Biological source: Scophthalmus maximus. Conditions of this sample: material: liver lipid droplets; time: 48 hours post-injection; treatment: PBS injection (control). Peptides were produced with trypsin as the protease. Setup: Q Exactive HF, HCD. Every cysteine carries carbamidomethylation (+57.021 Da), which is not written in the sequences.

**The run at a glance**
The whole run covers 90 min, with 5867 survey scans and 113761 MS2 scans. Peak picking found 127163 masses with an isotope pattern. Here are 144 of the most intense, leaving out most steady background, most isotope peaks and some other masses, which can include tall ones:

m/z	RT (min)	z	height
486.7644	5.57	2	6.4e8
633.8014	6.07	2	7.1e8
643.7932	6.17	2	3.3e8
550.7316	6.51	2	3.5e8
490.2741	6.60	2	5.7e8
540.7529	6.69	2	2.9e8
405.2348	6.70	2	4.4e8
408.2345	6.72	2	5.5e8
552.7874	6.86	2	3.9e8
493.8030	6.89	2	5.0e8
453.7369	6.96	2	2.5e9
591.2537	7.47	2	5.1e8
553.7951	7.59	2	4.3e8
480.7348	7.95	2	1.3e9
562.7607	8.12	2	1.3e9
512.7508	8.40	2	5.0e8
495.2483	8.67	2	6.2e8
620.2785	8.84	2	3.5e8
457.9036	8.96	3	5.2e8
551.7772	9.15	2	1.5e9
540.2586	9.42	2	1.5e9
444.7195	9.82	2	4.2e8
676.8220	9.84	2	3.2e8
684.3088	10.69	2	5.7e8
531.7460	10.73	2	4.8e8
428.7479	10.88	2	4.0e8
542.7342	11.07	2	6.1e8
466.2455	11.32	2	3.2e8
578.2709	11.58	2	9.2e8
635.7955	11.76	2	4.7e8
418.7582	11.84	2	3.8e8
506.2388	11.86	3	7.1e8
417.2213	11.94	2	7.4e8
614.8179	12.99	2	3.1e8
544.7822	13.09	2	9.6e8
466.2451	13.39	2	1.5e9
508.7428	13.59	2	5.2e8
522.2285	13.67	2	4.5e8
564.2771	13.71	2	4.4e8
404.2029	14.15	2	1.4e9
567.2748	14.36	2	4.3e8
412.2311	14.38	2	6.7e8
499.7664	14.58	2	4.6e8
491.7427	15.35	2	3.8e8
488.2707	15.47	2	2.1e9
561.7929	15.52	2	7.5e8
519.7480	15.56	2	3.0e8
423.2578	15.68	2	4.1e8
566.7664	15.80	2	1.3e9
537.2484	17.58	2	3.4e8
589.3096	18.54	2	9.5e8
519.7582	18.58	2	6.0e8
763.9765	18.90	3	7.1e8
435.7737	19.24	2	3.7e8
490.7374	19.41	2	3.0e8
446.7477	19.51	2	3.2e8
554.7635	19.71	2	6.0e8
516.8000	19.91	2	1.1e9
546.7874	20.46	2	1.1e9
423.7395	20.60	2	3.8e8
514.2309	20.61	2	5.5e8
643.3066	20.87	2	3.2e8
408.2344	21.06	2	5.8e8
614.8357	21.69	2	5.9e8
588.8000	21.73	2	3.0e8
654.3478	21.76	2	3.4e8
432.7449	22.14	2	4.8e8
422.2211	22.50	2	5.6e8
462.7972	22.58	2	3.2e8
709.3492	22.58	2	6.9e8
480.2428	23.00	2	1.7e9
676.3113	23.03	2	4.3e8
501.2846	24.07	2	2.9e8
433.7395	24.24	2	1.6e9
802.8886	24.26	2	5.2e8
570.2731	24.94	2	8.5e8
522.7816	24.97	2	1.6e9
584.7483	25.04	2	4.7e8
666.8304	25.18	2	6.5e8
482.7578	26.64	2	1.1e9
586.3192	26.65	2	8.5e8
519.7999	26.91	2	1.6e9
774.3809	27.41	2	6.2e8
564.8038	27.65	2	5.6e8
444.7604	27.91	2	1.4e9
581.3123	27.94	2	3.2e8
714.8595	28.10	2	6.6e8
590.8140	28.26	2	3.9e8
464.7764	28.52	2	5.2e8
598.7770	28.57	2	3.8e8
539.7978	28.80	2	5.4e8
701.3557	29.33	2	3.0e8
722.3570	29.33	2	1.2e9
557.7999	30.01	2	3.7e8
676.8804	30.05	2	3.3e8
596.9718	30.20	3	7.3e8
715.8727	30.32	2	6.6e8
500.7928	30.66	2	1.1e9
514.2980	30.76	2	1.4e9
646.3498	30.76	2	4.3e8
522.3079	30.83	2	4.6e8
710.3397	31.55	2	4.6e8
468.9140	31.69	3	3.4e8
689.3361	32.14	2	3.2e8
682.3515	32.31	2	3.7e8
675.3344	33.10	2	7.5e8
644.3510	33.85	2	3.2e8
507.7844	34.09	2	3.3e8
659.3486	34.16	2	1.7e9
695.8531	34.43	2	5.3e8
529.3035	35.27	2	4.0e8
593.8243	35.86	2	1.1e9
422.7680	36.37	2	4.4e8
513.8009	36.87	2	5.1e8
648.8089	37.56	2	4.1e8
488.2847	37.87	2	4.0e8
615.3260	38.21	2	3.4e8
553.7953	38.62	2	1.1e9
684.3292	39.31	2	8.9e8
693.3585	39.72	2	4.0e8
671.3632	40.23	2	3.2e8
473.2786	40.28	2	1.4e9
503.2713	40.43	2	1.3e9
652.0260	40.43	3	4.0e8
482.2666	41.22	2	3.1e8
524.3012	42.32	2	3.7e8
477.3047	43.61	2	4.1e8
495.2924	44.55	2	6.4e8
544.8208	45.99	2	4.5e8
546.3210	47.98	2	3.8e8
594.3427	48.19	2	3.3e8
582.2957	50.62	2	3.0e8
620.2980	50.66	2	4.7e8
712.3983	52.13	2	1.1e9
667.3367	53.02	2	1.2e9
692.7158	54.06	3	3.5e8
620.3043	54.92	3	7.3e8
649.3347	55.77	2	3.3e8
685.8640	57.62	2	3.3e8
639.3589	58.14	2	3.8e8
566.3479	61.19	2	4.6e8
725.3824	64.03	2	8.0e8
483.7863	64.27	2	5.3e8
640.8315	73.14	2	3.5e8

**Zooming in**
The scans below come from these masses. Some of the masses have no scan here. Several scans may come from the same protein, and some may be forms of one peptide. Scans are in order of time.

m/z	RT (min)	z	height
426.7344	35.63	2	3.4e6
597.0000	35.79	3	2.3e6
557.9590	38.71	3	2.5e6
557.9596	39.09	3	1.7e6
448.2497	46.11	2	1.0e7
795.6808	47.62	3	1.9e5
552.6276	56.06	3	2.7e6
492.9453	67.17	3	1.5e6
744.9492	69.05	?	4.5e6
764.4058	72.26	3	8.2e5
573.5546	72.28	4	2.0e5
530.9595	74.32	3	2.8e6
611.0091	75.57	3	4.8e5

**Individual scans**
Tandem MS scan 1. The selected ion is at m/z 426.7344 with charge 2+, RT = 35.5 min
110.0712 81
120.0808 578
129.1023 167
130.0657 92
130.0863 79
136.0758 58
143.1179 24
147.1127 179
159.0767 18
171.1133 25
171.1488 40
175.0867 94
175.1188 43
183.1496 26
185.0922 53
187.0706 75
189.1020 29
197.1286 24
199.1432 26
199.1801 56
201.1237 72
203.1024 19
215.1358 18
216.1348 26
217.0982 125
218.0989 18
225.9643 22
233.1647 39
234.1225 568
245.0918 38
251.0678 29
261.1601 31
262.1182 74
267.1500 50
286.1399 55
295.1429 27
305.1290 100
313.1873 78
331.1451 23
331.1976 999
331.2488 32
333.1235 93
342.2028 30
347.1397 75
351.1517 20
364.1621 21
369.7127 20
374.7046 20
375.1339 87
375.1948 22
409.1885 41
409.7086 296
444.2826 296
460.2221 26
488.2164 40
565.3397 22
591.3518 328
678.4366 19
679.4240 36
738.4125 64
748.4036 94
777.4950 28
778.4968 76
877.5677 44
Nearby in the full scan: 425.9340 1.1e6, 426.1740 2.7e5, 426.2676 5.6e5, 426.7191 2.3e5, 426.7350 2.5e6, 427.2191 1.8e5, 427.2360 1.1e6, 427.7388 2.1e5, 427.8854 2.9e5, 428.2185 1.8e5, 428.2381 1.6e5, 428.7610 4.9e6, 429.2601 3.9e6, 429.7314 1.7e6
Ion assignments: 147.1127: y1, 331.1976: y3, 444.2826: y4, 591.3518: y5, 738.4125: y6, 369.7127: y6²⁺, 262.1182: b2, 409.1885: b3, 129.1023: y1-H2O, 130.0863: y1-NH3, 216.1348: y2-H2O, 313.1873: y3-H2O, 245.0918: b2-NH3, 234.1225: a2, 185.0922: internal PS, 233.1647: internal FL-CO, 261.1601: internal FL, 267.1500: internal FF-CO, 295.1429: internal FF, 120.0808: imm(F)
Likeliest peptide: NFFLPSK
Match confidence: 99%
Protein: Putative plexin-B2-like (SMAX5B_019274, A0A2U9B3F2)

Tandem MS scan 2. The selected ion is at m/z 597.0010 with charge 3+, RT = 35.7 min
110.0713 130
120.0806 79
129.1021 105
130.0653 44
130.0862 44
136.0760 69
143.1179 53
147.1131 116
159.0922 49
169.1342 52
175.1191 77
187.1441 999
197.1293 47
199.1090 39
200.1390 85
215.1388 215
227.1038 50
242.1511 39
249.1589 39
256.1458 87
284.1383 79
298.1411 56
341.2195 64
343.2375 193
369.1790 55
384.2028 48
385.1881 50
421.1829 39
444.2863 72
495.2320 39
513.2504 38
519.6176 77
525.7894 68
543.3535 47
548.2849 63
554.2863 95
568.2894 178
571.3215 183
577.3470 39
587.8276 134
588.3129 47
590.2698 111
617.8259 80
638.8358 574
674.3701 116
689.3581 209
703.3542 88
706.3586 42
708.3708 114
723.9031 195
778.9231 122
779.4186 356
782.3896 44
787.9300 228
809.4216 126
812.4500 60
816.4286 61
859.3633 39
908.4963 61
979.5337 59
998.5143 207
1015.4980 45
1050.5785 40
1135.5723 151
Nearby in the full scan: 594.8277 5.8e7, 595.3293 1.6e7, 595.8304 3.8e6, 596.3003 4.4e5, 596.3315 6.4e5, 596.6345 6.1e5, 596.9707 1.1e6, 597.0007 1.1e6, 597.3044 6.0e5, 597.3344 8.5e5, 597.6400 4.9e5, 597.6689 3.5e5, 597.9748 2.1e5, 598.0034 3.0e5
Ion assignments: 147.1131: y1, 343.2375: y3, 444.2863: y4, 543.3535: y5, 812.4500: y8, 998.5143: y10, 1135.5723: y11, 568.2894: y11²⁺, 617.8259: y12²⁺, 674.3701: y13²⁺, 723.9031: y14²⁺, 787.9300: y15²⁺, 215.1388: b2, 129.1021: y1-H2O, 130.0862: y1-NH3, 778.9231: y15-H2O²⁺, 779.4186: y15-NH3²⁺, 197.1293: b2-H2O, 187.1441: a2, 199.1090: internal TP, 242.1511: internal LQ, 341.2195: internal LQV, 369.1790: internal GPDV, 110.0713: imm(H)
Likeliest peptide: TLQVLVHGEGPDVTPVK
Match confidence: 99%
Protein: Putative plexin-B2-like (SMAX5B_019274, A0A2U9B3F2)

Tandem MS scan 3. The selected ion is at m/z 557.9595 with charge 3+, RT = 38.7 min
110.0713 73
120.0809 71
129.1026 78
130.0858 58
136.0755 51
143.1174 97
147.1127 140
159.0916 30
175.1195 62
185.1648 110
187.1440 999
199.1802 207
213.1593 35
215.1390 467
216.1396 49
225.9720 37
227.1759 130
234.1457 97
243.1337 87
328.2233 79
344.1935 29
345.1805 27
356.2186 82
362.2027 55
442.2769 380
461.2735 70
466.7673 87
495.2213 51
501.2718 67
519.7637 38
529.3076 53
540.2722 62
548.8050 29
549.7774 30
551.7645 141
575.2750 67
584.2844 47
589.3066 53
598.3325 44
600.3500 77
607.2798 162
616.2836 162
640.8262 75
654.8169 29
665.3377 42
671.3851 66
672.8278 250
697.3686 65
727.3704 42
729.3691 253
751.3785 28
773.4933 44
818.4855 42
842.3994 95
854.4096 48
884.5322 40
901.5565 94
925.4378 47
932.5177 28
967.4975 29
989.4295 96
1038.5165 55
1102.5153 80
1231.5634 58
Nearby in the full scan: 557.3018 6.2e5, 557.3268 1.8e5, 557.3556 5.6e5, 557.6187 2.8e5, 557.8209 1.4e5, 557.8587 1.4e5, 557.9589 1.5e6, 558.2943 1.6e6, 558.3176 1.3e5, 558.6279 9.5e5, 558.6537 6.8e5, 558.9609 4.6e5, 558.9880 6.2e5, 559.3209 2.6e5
Ion assignments: 147.1127: y1, 234.1457: y2, 362.2027: y3, 461.2735: y4, 598.3325: y5, 727.3704: y6, 842.3994: y7, 989.4295: y8, 495.2213: y8²⁺, 1102.5153: y9, 551.7645: y9²⁺, 1231.5634: y10, 616.2836: y10²⁺, 672.8278: y11²⁺, 729.3691: y12²⁺, 215.1390: b2, 328.2233: b3, 129.1026: y1-H2O, 130.0858: y1-NH3, 344.1935: y3-H2O, 345.1805: y3-NH3, 925.4378: y8-CH4SO, 1038.5165: y9-CH4SO, 519.7637: y9-CH4SO²⁺, 584.2844: y10-CH4SO²⁺, 607.2798: y10-H2O²⁺, 640.8262: y11-CH4SO²⁺, 697.3686: y12-CH4SO²⁺, 187.1440: a2, 199.1802: internal LL-CO, 227.1759: internal LL, 243.1337: internal LE, 356.2186: internal LLE, 110.0713: imm(H)
Likeliest peptide: TLLLELM[Oxidation]DEHVQSK
Match confidence: 99%
Protein: Putative plexin-B2-like (SMAX5B_019274, A0A2U9B3F2)

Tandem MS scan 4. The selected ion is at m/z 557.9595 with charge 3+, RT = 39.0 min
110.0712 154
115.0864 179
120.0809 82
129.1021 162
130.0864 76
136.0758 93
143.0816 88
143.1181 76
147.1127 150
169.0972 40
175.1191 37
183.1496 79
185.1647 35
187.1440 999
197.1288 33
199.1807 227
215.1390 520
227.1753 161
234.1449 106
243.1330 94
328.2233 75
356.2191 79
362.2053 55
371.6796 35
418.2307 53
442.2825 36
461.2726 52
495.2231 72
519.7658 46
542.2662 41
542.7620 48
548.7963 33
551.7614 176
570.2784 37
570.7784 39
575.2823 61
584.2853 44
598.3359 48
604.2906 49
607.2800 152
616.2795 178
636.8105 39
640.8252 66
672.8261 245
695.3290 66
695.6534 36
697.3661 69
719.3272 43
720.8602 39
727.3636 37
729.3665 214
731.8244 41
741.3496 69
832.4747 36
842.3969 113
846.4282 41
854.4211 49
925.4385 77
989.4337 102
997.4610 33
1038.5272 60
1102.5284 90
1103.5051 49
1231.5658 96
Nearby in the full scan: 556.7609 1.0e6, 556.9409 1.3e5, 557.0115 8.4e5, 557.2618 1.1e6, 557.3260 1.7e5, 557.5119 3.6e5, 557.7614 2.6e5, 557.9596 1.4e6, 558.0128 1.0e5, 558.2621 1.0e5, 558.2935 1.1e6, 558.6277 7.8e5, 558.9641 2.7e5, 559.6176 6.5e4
Same precursor as scan 3 and at about the same time. Recurring here: that scan's y8, y8²⁺, y9, y9²⁺, y10, y10²⁺, y11²⁺ and y12²⁺.
Ion assignments: 147.1127: y1, 234.1449: y2, 362.2053: y3, 461.2726: y4, 598.3359: y5, 727.3636: y6, 842.3969: y7, 989.4337: y8, 495.2231: y8²⁺, 1102.5284: y9, 551.7614: y9²⁺, 1231.5658: y10, 616.2795: y10²⁺, 672.8261: y11²⁺, 729.3665: y12²⁺, 215.1390: b2, 328.2233: b3, 129.1021: y1-H2O, 130.0864: y1-NH3, 925.4385: y8-CH4SO, 1038.5272: y9-CH4SO, 519.7658: y9-CH4SO²⁺, 542.7620: y9-H2O²⁺, 584.2853: y10-CH4SO²⁺, 607.2800: y10-H2O²⁺, 640.8252: y11-CH4SO²⁺, 697.3661: y12-CH4SO²⁺, 720.8602: y12-NH3²⁺, 197.1288: b2-H2O, 187.1440: a2, 199.1807: internal LL-CO, 227.1753: internal LL, 243.1330: internal LE, 356.2191: internal LLE, 110.0712: imm(H)
Likeliest peptide: TLLLELM[Oxidation]DEHVQSK
Match confidence: 99%
Protein: Putative plexin-B2-like (SMAX5B_019274, A0A2U9B3F2)

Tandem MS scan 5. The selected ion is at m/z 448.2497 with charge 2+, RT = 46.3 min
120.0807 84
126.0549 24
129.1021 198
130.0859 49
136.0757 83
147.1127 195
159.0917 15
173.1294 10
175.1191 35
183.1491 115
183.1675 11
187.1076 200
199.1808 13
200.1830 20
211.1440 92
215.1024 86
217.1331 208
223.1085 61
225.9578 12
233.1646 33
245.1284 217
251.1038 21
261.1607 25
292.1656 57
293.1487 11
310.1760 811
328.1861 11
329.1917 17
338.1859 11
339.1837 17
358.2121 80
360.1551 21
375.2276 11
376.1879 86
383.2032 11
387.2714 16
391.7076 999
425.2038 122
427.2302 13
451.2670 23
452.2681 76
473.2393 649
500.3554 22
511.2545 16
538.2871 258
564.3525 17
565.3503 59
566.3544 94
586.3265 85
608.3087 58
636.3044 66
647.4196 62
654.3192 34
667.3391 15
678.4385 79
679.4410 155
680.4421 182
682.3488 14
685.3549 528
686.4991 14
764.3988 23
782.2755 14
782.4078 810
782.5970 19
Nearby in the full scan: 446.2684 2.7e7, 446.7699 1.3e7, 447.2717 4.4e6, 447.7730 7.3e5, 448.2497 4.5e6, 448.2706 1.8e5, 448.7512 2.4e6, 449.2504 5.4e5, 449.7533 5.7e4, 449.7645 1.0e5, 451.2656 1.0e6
Ion assignments: 147.1127: y1, 310.1760: y2, 425.2038: y3, 538.2871: y4, 685.3549: y5, 782.4078: y6, 391.7076: y6²⁺, 211.1440: b2, 358.2121: b3, 586.3265: b5, 129.1021: y1-H2O, 130.0859: y1-NH3, 292.1656: y2-H2O, 293.1487: y2-NH3, 667.3391: y5-H2O, 764.3988: y6-H2O, 183.1491: a2, 217.1331: internal PF-CO, 233.1646: internal FL-CO, 245.1284: internal PF, 261.1607: internal FL, 376.1879: internal FLD, 473.2393: internal PFLD, 636.3044: internal PFLDY, 120.0807: imm(F), 136.0757: imm(Y)
Likeliest peptide: IPFLDYK
Match confidence: 99%
Protein: Putative plexin-B2-like (SMAX5B_019274, A0A2U9B3F2)

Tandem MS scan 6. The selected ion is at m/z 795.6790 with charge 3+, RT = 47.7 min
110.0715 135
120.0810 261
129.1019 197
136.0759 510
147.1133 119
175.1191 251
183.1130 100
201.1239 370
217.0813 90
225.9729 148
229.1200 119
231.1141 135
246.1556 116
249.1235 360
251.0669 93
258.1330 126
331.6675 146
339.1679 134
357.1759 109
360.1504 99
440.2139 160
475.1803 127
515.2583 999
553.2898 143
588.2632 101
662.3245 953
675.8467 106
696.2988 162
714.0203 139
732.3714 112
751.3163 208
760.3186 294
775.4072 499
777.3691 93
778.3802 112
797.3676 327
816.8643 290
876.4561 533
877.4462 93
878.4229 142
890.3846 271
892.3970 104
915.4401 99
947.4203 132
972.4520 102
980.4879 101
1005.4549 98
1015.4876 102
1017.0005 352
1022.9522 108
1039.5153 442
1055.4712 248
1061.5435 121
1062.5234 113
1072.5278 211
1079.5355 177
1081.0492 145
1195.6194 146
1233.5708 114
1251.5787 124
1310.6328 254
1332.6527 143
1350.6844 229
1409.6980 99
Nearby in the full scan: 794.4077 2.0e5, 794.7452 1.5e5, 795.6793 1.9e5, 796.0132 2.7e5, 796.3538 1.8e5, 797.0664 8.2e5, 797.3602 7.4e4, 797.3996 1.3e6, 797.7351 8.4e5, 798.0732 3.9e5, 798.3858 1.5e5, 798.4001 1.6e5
Ion assignments: 175.1191: y1, 246.1556: y2, 777.3691: y7, 878.4229: y8, 1015.4876: y9, 760.3186: y13²⁺, 816.8643: y14²⁺, 890.3846: y15²⁺, 751.3163: y13-H2O²⁺, 360.1504: b3-H2O, 475.1803: b4-H2O, 588.2632: b5-H2O, 249.1235: a2, 110.0715: imm(H), 120.0810: imm(F)
Likeliest peptide: EFTDLM[Oxidation]IEMEDHTSDLSEAR
Match confidence: 90%
Protein: Putative plexin-B2-like (SMAX5B_019274, A0A2U9B3F2)

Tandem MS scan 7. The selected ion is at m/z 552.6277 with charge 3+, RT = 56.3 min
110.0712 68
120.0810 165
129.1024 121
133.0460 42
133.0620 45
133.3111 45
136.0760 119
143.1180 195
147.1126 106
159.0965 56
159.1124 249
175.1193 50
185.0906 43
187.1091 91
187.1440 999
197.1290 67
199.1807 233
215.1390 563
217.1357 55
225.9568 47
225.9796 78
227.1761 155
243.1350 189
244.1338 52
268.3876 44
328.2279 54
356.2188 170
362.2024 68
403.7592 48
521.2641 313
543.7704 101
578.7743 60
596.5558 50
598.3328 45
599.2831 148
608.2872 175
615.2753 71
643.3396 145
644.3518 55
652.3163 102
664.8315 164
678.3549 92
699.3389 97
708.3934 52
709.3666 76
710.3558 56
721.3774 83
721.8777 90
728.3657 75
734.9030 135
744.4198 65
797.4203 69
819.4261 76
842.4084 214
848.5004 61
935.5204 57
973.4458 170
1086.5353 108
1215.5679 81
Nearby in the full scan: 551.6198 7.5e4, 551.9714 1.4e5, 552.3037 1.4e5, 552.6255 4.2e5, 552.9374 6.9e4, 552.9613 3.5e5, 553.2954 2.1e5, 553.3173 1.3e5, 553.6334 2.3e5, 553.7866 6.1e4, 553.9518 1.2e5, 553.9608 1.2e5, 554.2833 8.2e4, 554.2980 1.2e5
Relative to scan 3, this peptide measures about 16.00 Da lighter. Recurring here: that scan's b2, b3, y1, y3, y5 and y7. Moved by the same mass, divided by the ion's charge: that scan's y8 to 973.4458, y9 to 1086.5353, y9²⁺ to 543.7704, y10 to 1215.5679, y10²⁺ to 608.2872.
Ion assignments: 147.1126: y1, 362.2024: y3, 598.3328: y5, 842.4084: y7, 973.4458: y8, 1086.5353: y9, 543.7704: y9²⁺, 1215.5679: y10, 608.2872: y10²⁺, 664.8315: y11²⁺, 721.3774: y12²⁺, 215.1390: b2, 328.2279: b3, 129.1024: y1-H2O, 709.3666: y6-H2O, 710.3558: y6-NH3, 599.2831: y10-H2O²⁺, 197.1290: b2-H2O, 187.1440: a2, 199.1807: internal LL-CO, 227.1761: internal LL, 243.1350: internal LE, 356.2188: internal LLE, 110.0712: imm(H), 721.8777: y12²⁺ 13C
Likeliest peptide: TLLLELMDEHVQSK
Match confidence: 99%
Protein: Putative plexin-B2-like (SMAX5B_019274, A0A2U9B3F2)

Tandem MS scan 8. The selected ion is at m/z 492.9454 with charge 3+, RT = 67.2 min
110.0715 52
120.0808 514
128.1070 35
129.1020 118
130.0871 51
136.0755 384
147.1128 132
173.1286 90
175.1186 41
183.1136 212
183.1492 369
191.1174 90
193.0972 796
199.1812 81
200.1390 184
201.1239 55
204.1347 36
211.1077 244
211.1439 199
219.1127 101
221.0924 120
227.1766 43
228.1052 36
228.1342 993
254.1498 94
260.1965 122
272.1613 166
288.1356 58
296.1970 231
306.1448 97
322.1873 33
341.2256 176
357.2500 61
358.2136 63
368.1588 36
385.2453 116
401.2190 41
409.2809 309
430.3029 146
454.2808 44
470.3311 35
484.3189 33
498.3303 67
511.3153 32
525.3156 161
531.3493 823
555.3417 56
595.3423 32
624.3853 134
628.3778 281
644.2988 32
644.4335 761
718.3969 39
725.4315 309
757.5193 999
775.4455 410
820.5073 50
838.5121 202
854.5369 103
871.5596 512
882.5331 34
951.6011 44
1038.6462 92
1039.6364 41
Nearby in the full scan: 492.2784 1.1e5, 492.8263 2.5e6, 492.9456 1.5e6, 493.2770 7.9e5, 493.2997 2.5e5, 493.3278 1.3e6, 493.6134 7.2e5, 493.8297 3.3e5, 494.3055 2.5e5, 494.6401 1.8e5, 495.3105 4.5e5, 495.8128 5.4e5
Ion assignments: 147.1128: y1, 204.1347: y2, 454.2808: y4, 525.3156: y5, 624.3853: y6, 725.4315: y7, 838.5121: y8, 951.6011: y9, 1038.6462: y10, 555.3417: y11²⁺, 221.0924: b2, 368.1588: b3, 129.1020: y1-H2O, 130.0871: y1-NH3, 820.5073: y8-H2O, 193.0972: a2, 254.1498: internal ASL-H2O, 272.1613: internal ASL, 288.1356: internal FAS-H2O, 306.1448: internal FAS, 322.1873: internal ALH, 385.2453: internal ASLL, 110.0715: imm(H), 120.0808: imm(F), 136.0755: imm(Y)
Likeliest peptide: GYFASLLTVALHGK
Match confidence: 99%
Protein: Putative plexin-B2-like (SMAX5B_019274, A0A2U9B3F2)
Another precursor seems to contribute: LNLLTGLLK [z=2] - 228.1342: b2, 260.1965: y2, 430.3029: y4, 531.3493: y5, 644.4335: y6, 757.5193: y7, 871.5596: y8

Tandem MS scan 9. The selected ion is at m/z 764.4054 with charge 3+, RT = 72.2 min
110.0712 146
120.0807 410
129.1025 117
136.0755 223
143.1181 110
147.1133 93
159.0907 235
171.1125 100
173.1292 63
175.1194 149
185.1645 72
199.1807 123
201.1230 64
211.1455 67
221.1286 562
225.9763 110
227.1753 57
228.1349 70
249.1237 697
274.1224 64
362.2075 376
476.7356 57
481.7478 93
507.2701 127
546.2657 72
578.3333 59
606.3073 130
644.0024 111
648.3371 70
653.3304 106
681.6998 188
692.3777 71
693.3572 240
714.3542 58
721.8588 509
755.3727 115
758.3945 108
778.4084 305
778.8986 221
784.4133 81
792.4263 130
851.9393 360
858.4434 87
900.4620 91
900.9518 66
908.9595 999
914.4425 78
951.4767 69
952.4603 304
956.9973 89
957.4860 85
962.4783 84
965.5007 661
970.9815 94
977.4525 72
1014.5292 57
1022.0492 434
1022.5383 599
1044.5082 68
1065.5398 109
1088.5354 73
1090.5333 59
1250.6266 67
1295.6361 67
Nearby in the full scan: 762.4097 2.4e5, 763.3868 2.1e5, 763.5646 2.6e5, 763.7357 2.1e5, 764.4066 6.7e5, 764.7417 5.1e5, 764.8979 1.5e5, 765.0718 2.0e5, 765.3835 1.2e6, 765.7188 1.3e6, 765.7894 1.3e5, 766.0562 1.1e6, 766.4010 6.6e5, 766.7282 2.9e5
Ion assignments: 175.1194: y1, 507.2701: y4, 962.4783: y8, 481.7478: y8²⁺, 546.2657: y9²⁺, 653.3304: y11²⁺, 721.8588: y12²⁺, 778.4084: y13²⁺, 851.9393: y14²⁺, 908.9595: y15²⁺, 965.5007: y16²⁺, 644.0024: y16³⁺, 1022.0492: y17²⁺, 681.6998: y17³⁺, 249.1237: b2, 362.2075: b3, 956.9973: y16-NH3²⁺, 1014.5292: b17-H2O²⁺, 221.1286: a2, 758.3945: precursor-H2O³⁺, 199.1807: internal LI-CO, 227.1753: internal LI, 228.1349: internal IN, 110.0712: imm(H), 120.0807: imm(F)
Likeliest peptide: TFLINFIHTLESRPDFNAR
Match confidence: 99%
Protein: Putative plexin-B2-like (SMAX5B_019274, A0A2U9B3F2)
Another precursor seems to contribute: VAIFQNGQWGQICVNNFGLK [z=3] - 147.1133: y1, 171.1125: b2, 578.3333: y5, 692.3777: y6, 858.4434: b8, 951.4767: y8

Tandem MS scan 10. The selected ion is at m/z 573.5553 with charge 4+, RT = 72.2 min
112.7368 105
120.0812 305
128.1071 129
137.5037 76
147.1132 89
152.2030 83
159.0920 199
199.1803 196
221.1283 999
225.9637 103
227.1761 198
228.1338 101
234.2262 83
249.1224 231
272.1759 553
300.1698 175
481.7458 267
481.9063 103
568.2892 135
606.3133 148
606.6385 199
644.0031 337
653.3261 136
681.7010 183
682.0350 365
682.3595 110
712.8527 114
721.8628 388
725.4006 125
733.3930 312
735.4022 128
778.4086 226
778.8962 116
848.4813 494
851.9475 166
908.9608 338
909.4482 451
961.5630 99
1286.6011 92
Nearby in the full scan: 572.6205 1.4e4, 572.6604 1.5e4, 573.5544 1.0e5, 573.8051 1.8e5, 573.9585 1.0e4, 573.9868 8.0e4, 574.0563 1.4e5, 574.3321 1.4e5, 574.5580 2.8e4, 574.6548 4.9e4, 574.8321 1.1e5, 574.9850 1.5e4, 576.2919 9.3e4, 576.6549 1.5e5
The same neutral mass as scan 9, at another charge and at about the same time. The peaks in common include that scan's y8²⁺, y11²⁺, y12²⁺, y13²⁺, y14²⁺, y15²⁺, y16³⁺ and y17³⁺.
Ion assignments: 481.7458: y8²⁺, 653.3261: y11²⁺, 721.8628: y12²⁺, 778.4086: y13²⁺, 851.9475: y14²⁺, 568.2892: y14³⁺, 908.9608: y15²⁺, 606.3133: y15³⁺, 644.0031: y16³⁺, 681.7010: y17³⁺, 249.1224: b2, 712.8527: y12-H2O²⁺, 221.1283: a2, 199.1803: internal LI-CO, 227.1761: internal LI, 228.1338: internal IN, 120.0812: imm(F), 682.0350: y17³⁺ 13C
Likeliest peptide: TFLINFIHTLESRPDFNAR
Match confidence: 90%
Protein: Putative plexin-B2-like (SMAX5B_019274, A0A2U9B3F2)

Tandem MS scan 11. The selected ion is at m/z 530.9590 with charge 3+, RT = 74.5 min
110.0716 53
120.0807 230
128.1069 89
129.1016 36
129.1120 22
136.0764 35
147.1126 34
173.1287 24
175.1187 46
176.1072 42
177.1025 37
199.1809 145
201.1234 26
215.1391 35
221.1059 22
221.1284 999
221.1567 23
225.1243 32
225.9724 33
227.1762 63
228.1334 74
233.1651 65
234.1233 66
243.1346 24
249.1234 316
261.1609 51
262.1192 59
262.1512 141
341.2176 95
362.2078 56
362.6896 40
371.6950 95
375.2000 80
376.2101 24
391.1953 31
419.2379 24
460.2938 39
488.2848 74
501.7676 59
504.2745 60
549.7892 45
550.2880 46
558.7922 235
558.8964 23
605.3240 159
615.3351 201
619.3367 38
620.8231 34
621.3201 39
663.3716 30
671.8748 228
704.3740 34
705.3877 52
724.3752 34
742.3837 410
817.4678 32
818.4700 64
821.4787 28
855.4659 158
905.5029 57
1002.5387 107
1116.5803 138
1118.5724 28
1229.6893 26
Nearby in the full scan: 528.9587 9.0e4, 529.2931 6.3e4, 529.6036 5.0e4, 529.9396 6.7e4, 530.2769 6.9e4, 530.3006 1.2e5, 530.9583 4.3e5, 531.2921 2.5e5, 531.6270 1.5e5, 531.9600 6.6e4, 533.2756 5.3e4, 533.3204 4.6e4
Relative to scan 10, this peptide measures about 700.34 Da lighter. Recurring here: scan 10's b2. Shifted by that mass, divided by the ion's charge: that scan's y12²⁺ to 371.6950 (y6²⁺ here), y14²⁺ to 501.7676 (y8²⁺ here), y15²⁺ to 558.7922 (y9²⁺ here).
Ion assignments: 175.1187: y1, 262.1512: y2, 391.1953: y3, 504.2745: y4, 605.3240: y5, 742.3837: y6, 371.6950: y6²⁺, 855.4659: y7, 1002.5387: y8, 501.7676: y8²⁺, 1116.5803: y9, 558.7922: y9²⁺, 615.3351: y10²⁺, 671.8748: y11²⁺, 249.1234: b2, 362.2078: b3, 724.3752: y6-H2O, 362.6896: y6-H2O²⁺, 549.7892: y9-H2O²⁺, 663.3716: y11-NH3²⁺, 221.1284: a2, 199.1809: internal LI-CO, 215.1391: internal TL, 225.1243: internal LE-H2O, 227.1762: internal LI, 228.1334: internal IN, 233.1651: internal FL-CO, 234.1233: internal NF-CO, 243.1346: internal LE, 261.1609: internal FL, 262.1192: internal NF, 341.2176: internal LIN, 375.2000: internal INF, 488.2848: internal FLIN, 110.0716: imm(H), 120.0807: imm(F), 129.1120: imm(R), 550.2880: y9-H2O²⁺ 13C
Likeliest peptide: TFLINFIHTLESR
Match confidence: 99%
Protein: Putative plexin-B2-like (SMAX5B_019274, A0A2U9B3F2)

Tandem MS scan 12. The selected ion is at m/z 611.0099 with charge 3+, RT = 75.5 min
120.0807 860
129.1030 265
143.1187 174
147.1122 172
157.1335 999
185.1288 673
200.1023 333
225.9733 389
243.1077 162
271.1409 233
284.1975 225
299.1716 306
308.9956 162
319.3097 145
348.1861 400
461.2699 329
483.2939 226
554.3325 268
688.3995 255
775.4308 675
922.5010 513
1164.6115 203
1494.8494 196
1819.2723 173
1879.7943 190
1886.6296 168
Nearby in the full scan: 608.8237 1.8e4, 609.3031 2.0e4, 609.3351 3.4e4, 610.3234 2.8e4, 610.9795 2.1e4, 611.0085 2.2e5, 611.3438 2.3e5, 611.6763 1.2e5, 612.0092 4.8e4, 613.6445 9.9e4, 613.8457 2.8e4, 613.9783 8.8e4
Ion assignments: 147.1122: y1, 348.1861: y3, 461.2699: y4, 688.3995: y6, 775.4308: y7, 922.5010: y8, 1164.6115: y10, 185.1288: b2, 284.1975: b3, 483.2939: b5, 554.3325: b6, 129.1030: y1-H2O, 157.1335: a2, 200.1023: internal AQ, 243.1077: internal NQ, 271.1409: internal AQA, 299.1716: internal VAQ, 120.0807: imm(F)
Likeliest peptide: AIVAQALNQFSNLLNSK
Match confidence: 99%
Protein: Putative plexin-B2-like (SMAX5B_019274, A0A2U9B3F2)

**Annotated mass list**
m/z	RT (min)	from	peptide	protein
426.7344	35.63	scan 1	NFFLPSK	Putative plexin-B2-like (A0A2U9B3F2)
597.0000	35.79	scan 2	TLQVLVHGEGPDVTPVK	Putative plexin-B2-like (A0A2U9B3F2)
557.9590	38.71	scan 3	TLLLELM[Oxidation]DEHVQSK	Putative plexin-B2-like (A0A2U9B3F2)
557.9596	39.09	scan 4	TLLLELM[Oxidation]DEHVQSK	Putative plexin-B2-like (A0A2U9B3F2)
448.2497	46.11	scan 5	IPFLDYK	Putative plexin-B2-like (A0A2U9B3F2)
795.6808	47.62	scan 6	EFTDLM[Oxidation]IEMEDHTSDLSEAR	Putative plexin-B2-like (A0A2U9B3F2)
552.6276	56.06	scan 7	TLLLELMDEHVQSK	Putative plexin-B2-like (A0A2U9B3F2)
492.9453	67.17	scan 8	GYFASLLTVALHGK	Putative plexin-B2-like (A0A2U9B3F2)
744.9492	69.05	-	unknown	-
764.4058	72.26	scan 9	TFLINFIHTLESRPDFNAR	Putative plexin-B2-like (A0A2U9B3F2)
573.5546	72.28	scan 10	TFLINFIHTLESRPDFNAR	Putative plexin-B2-like (A0A2U9B3F2)
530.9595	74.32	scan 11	TFLINFIHTLESR	Putative plexin-B2-like (A0A2U9B3F2)
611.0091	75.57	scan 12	AIVAQALNQFSNLLNSK	Putative plexin-B2-like (A0A2U9B3F2)

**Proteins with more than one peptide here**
- Scans 1, 2, 3, 4, 5, 6, 7, 8, 9, 10, 11 and 12: 9 peptides of Putative plexin-B2-like (SMAX5B_019274, A0A2U9B3F2). These scans cover residues 1297-1323, 1329-1335, 1355-1390, 1393-1406, 1416-1429 and 1509-1525 of its 1881 residues.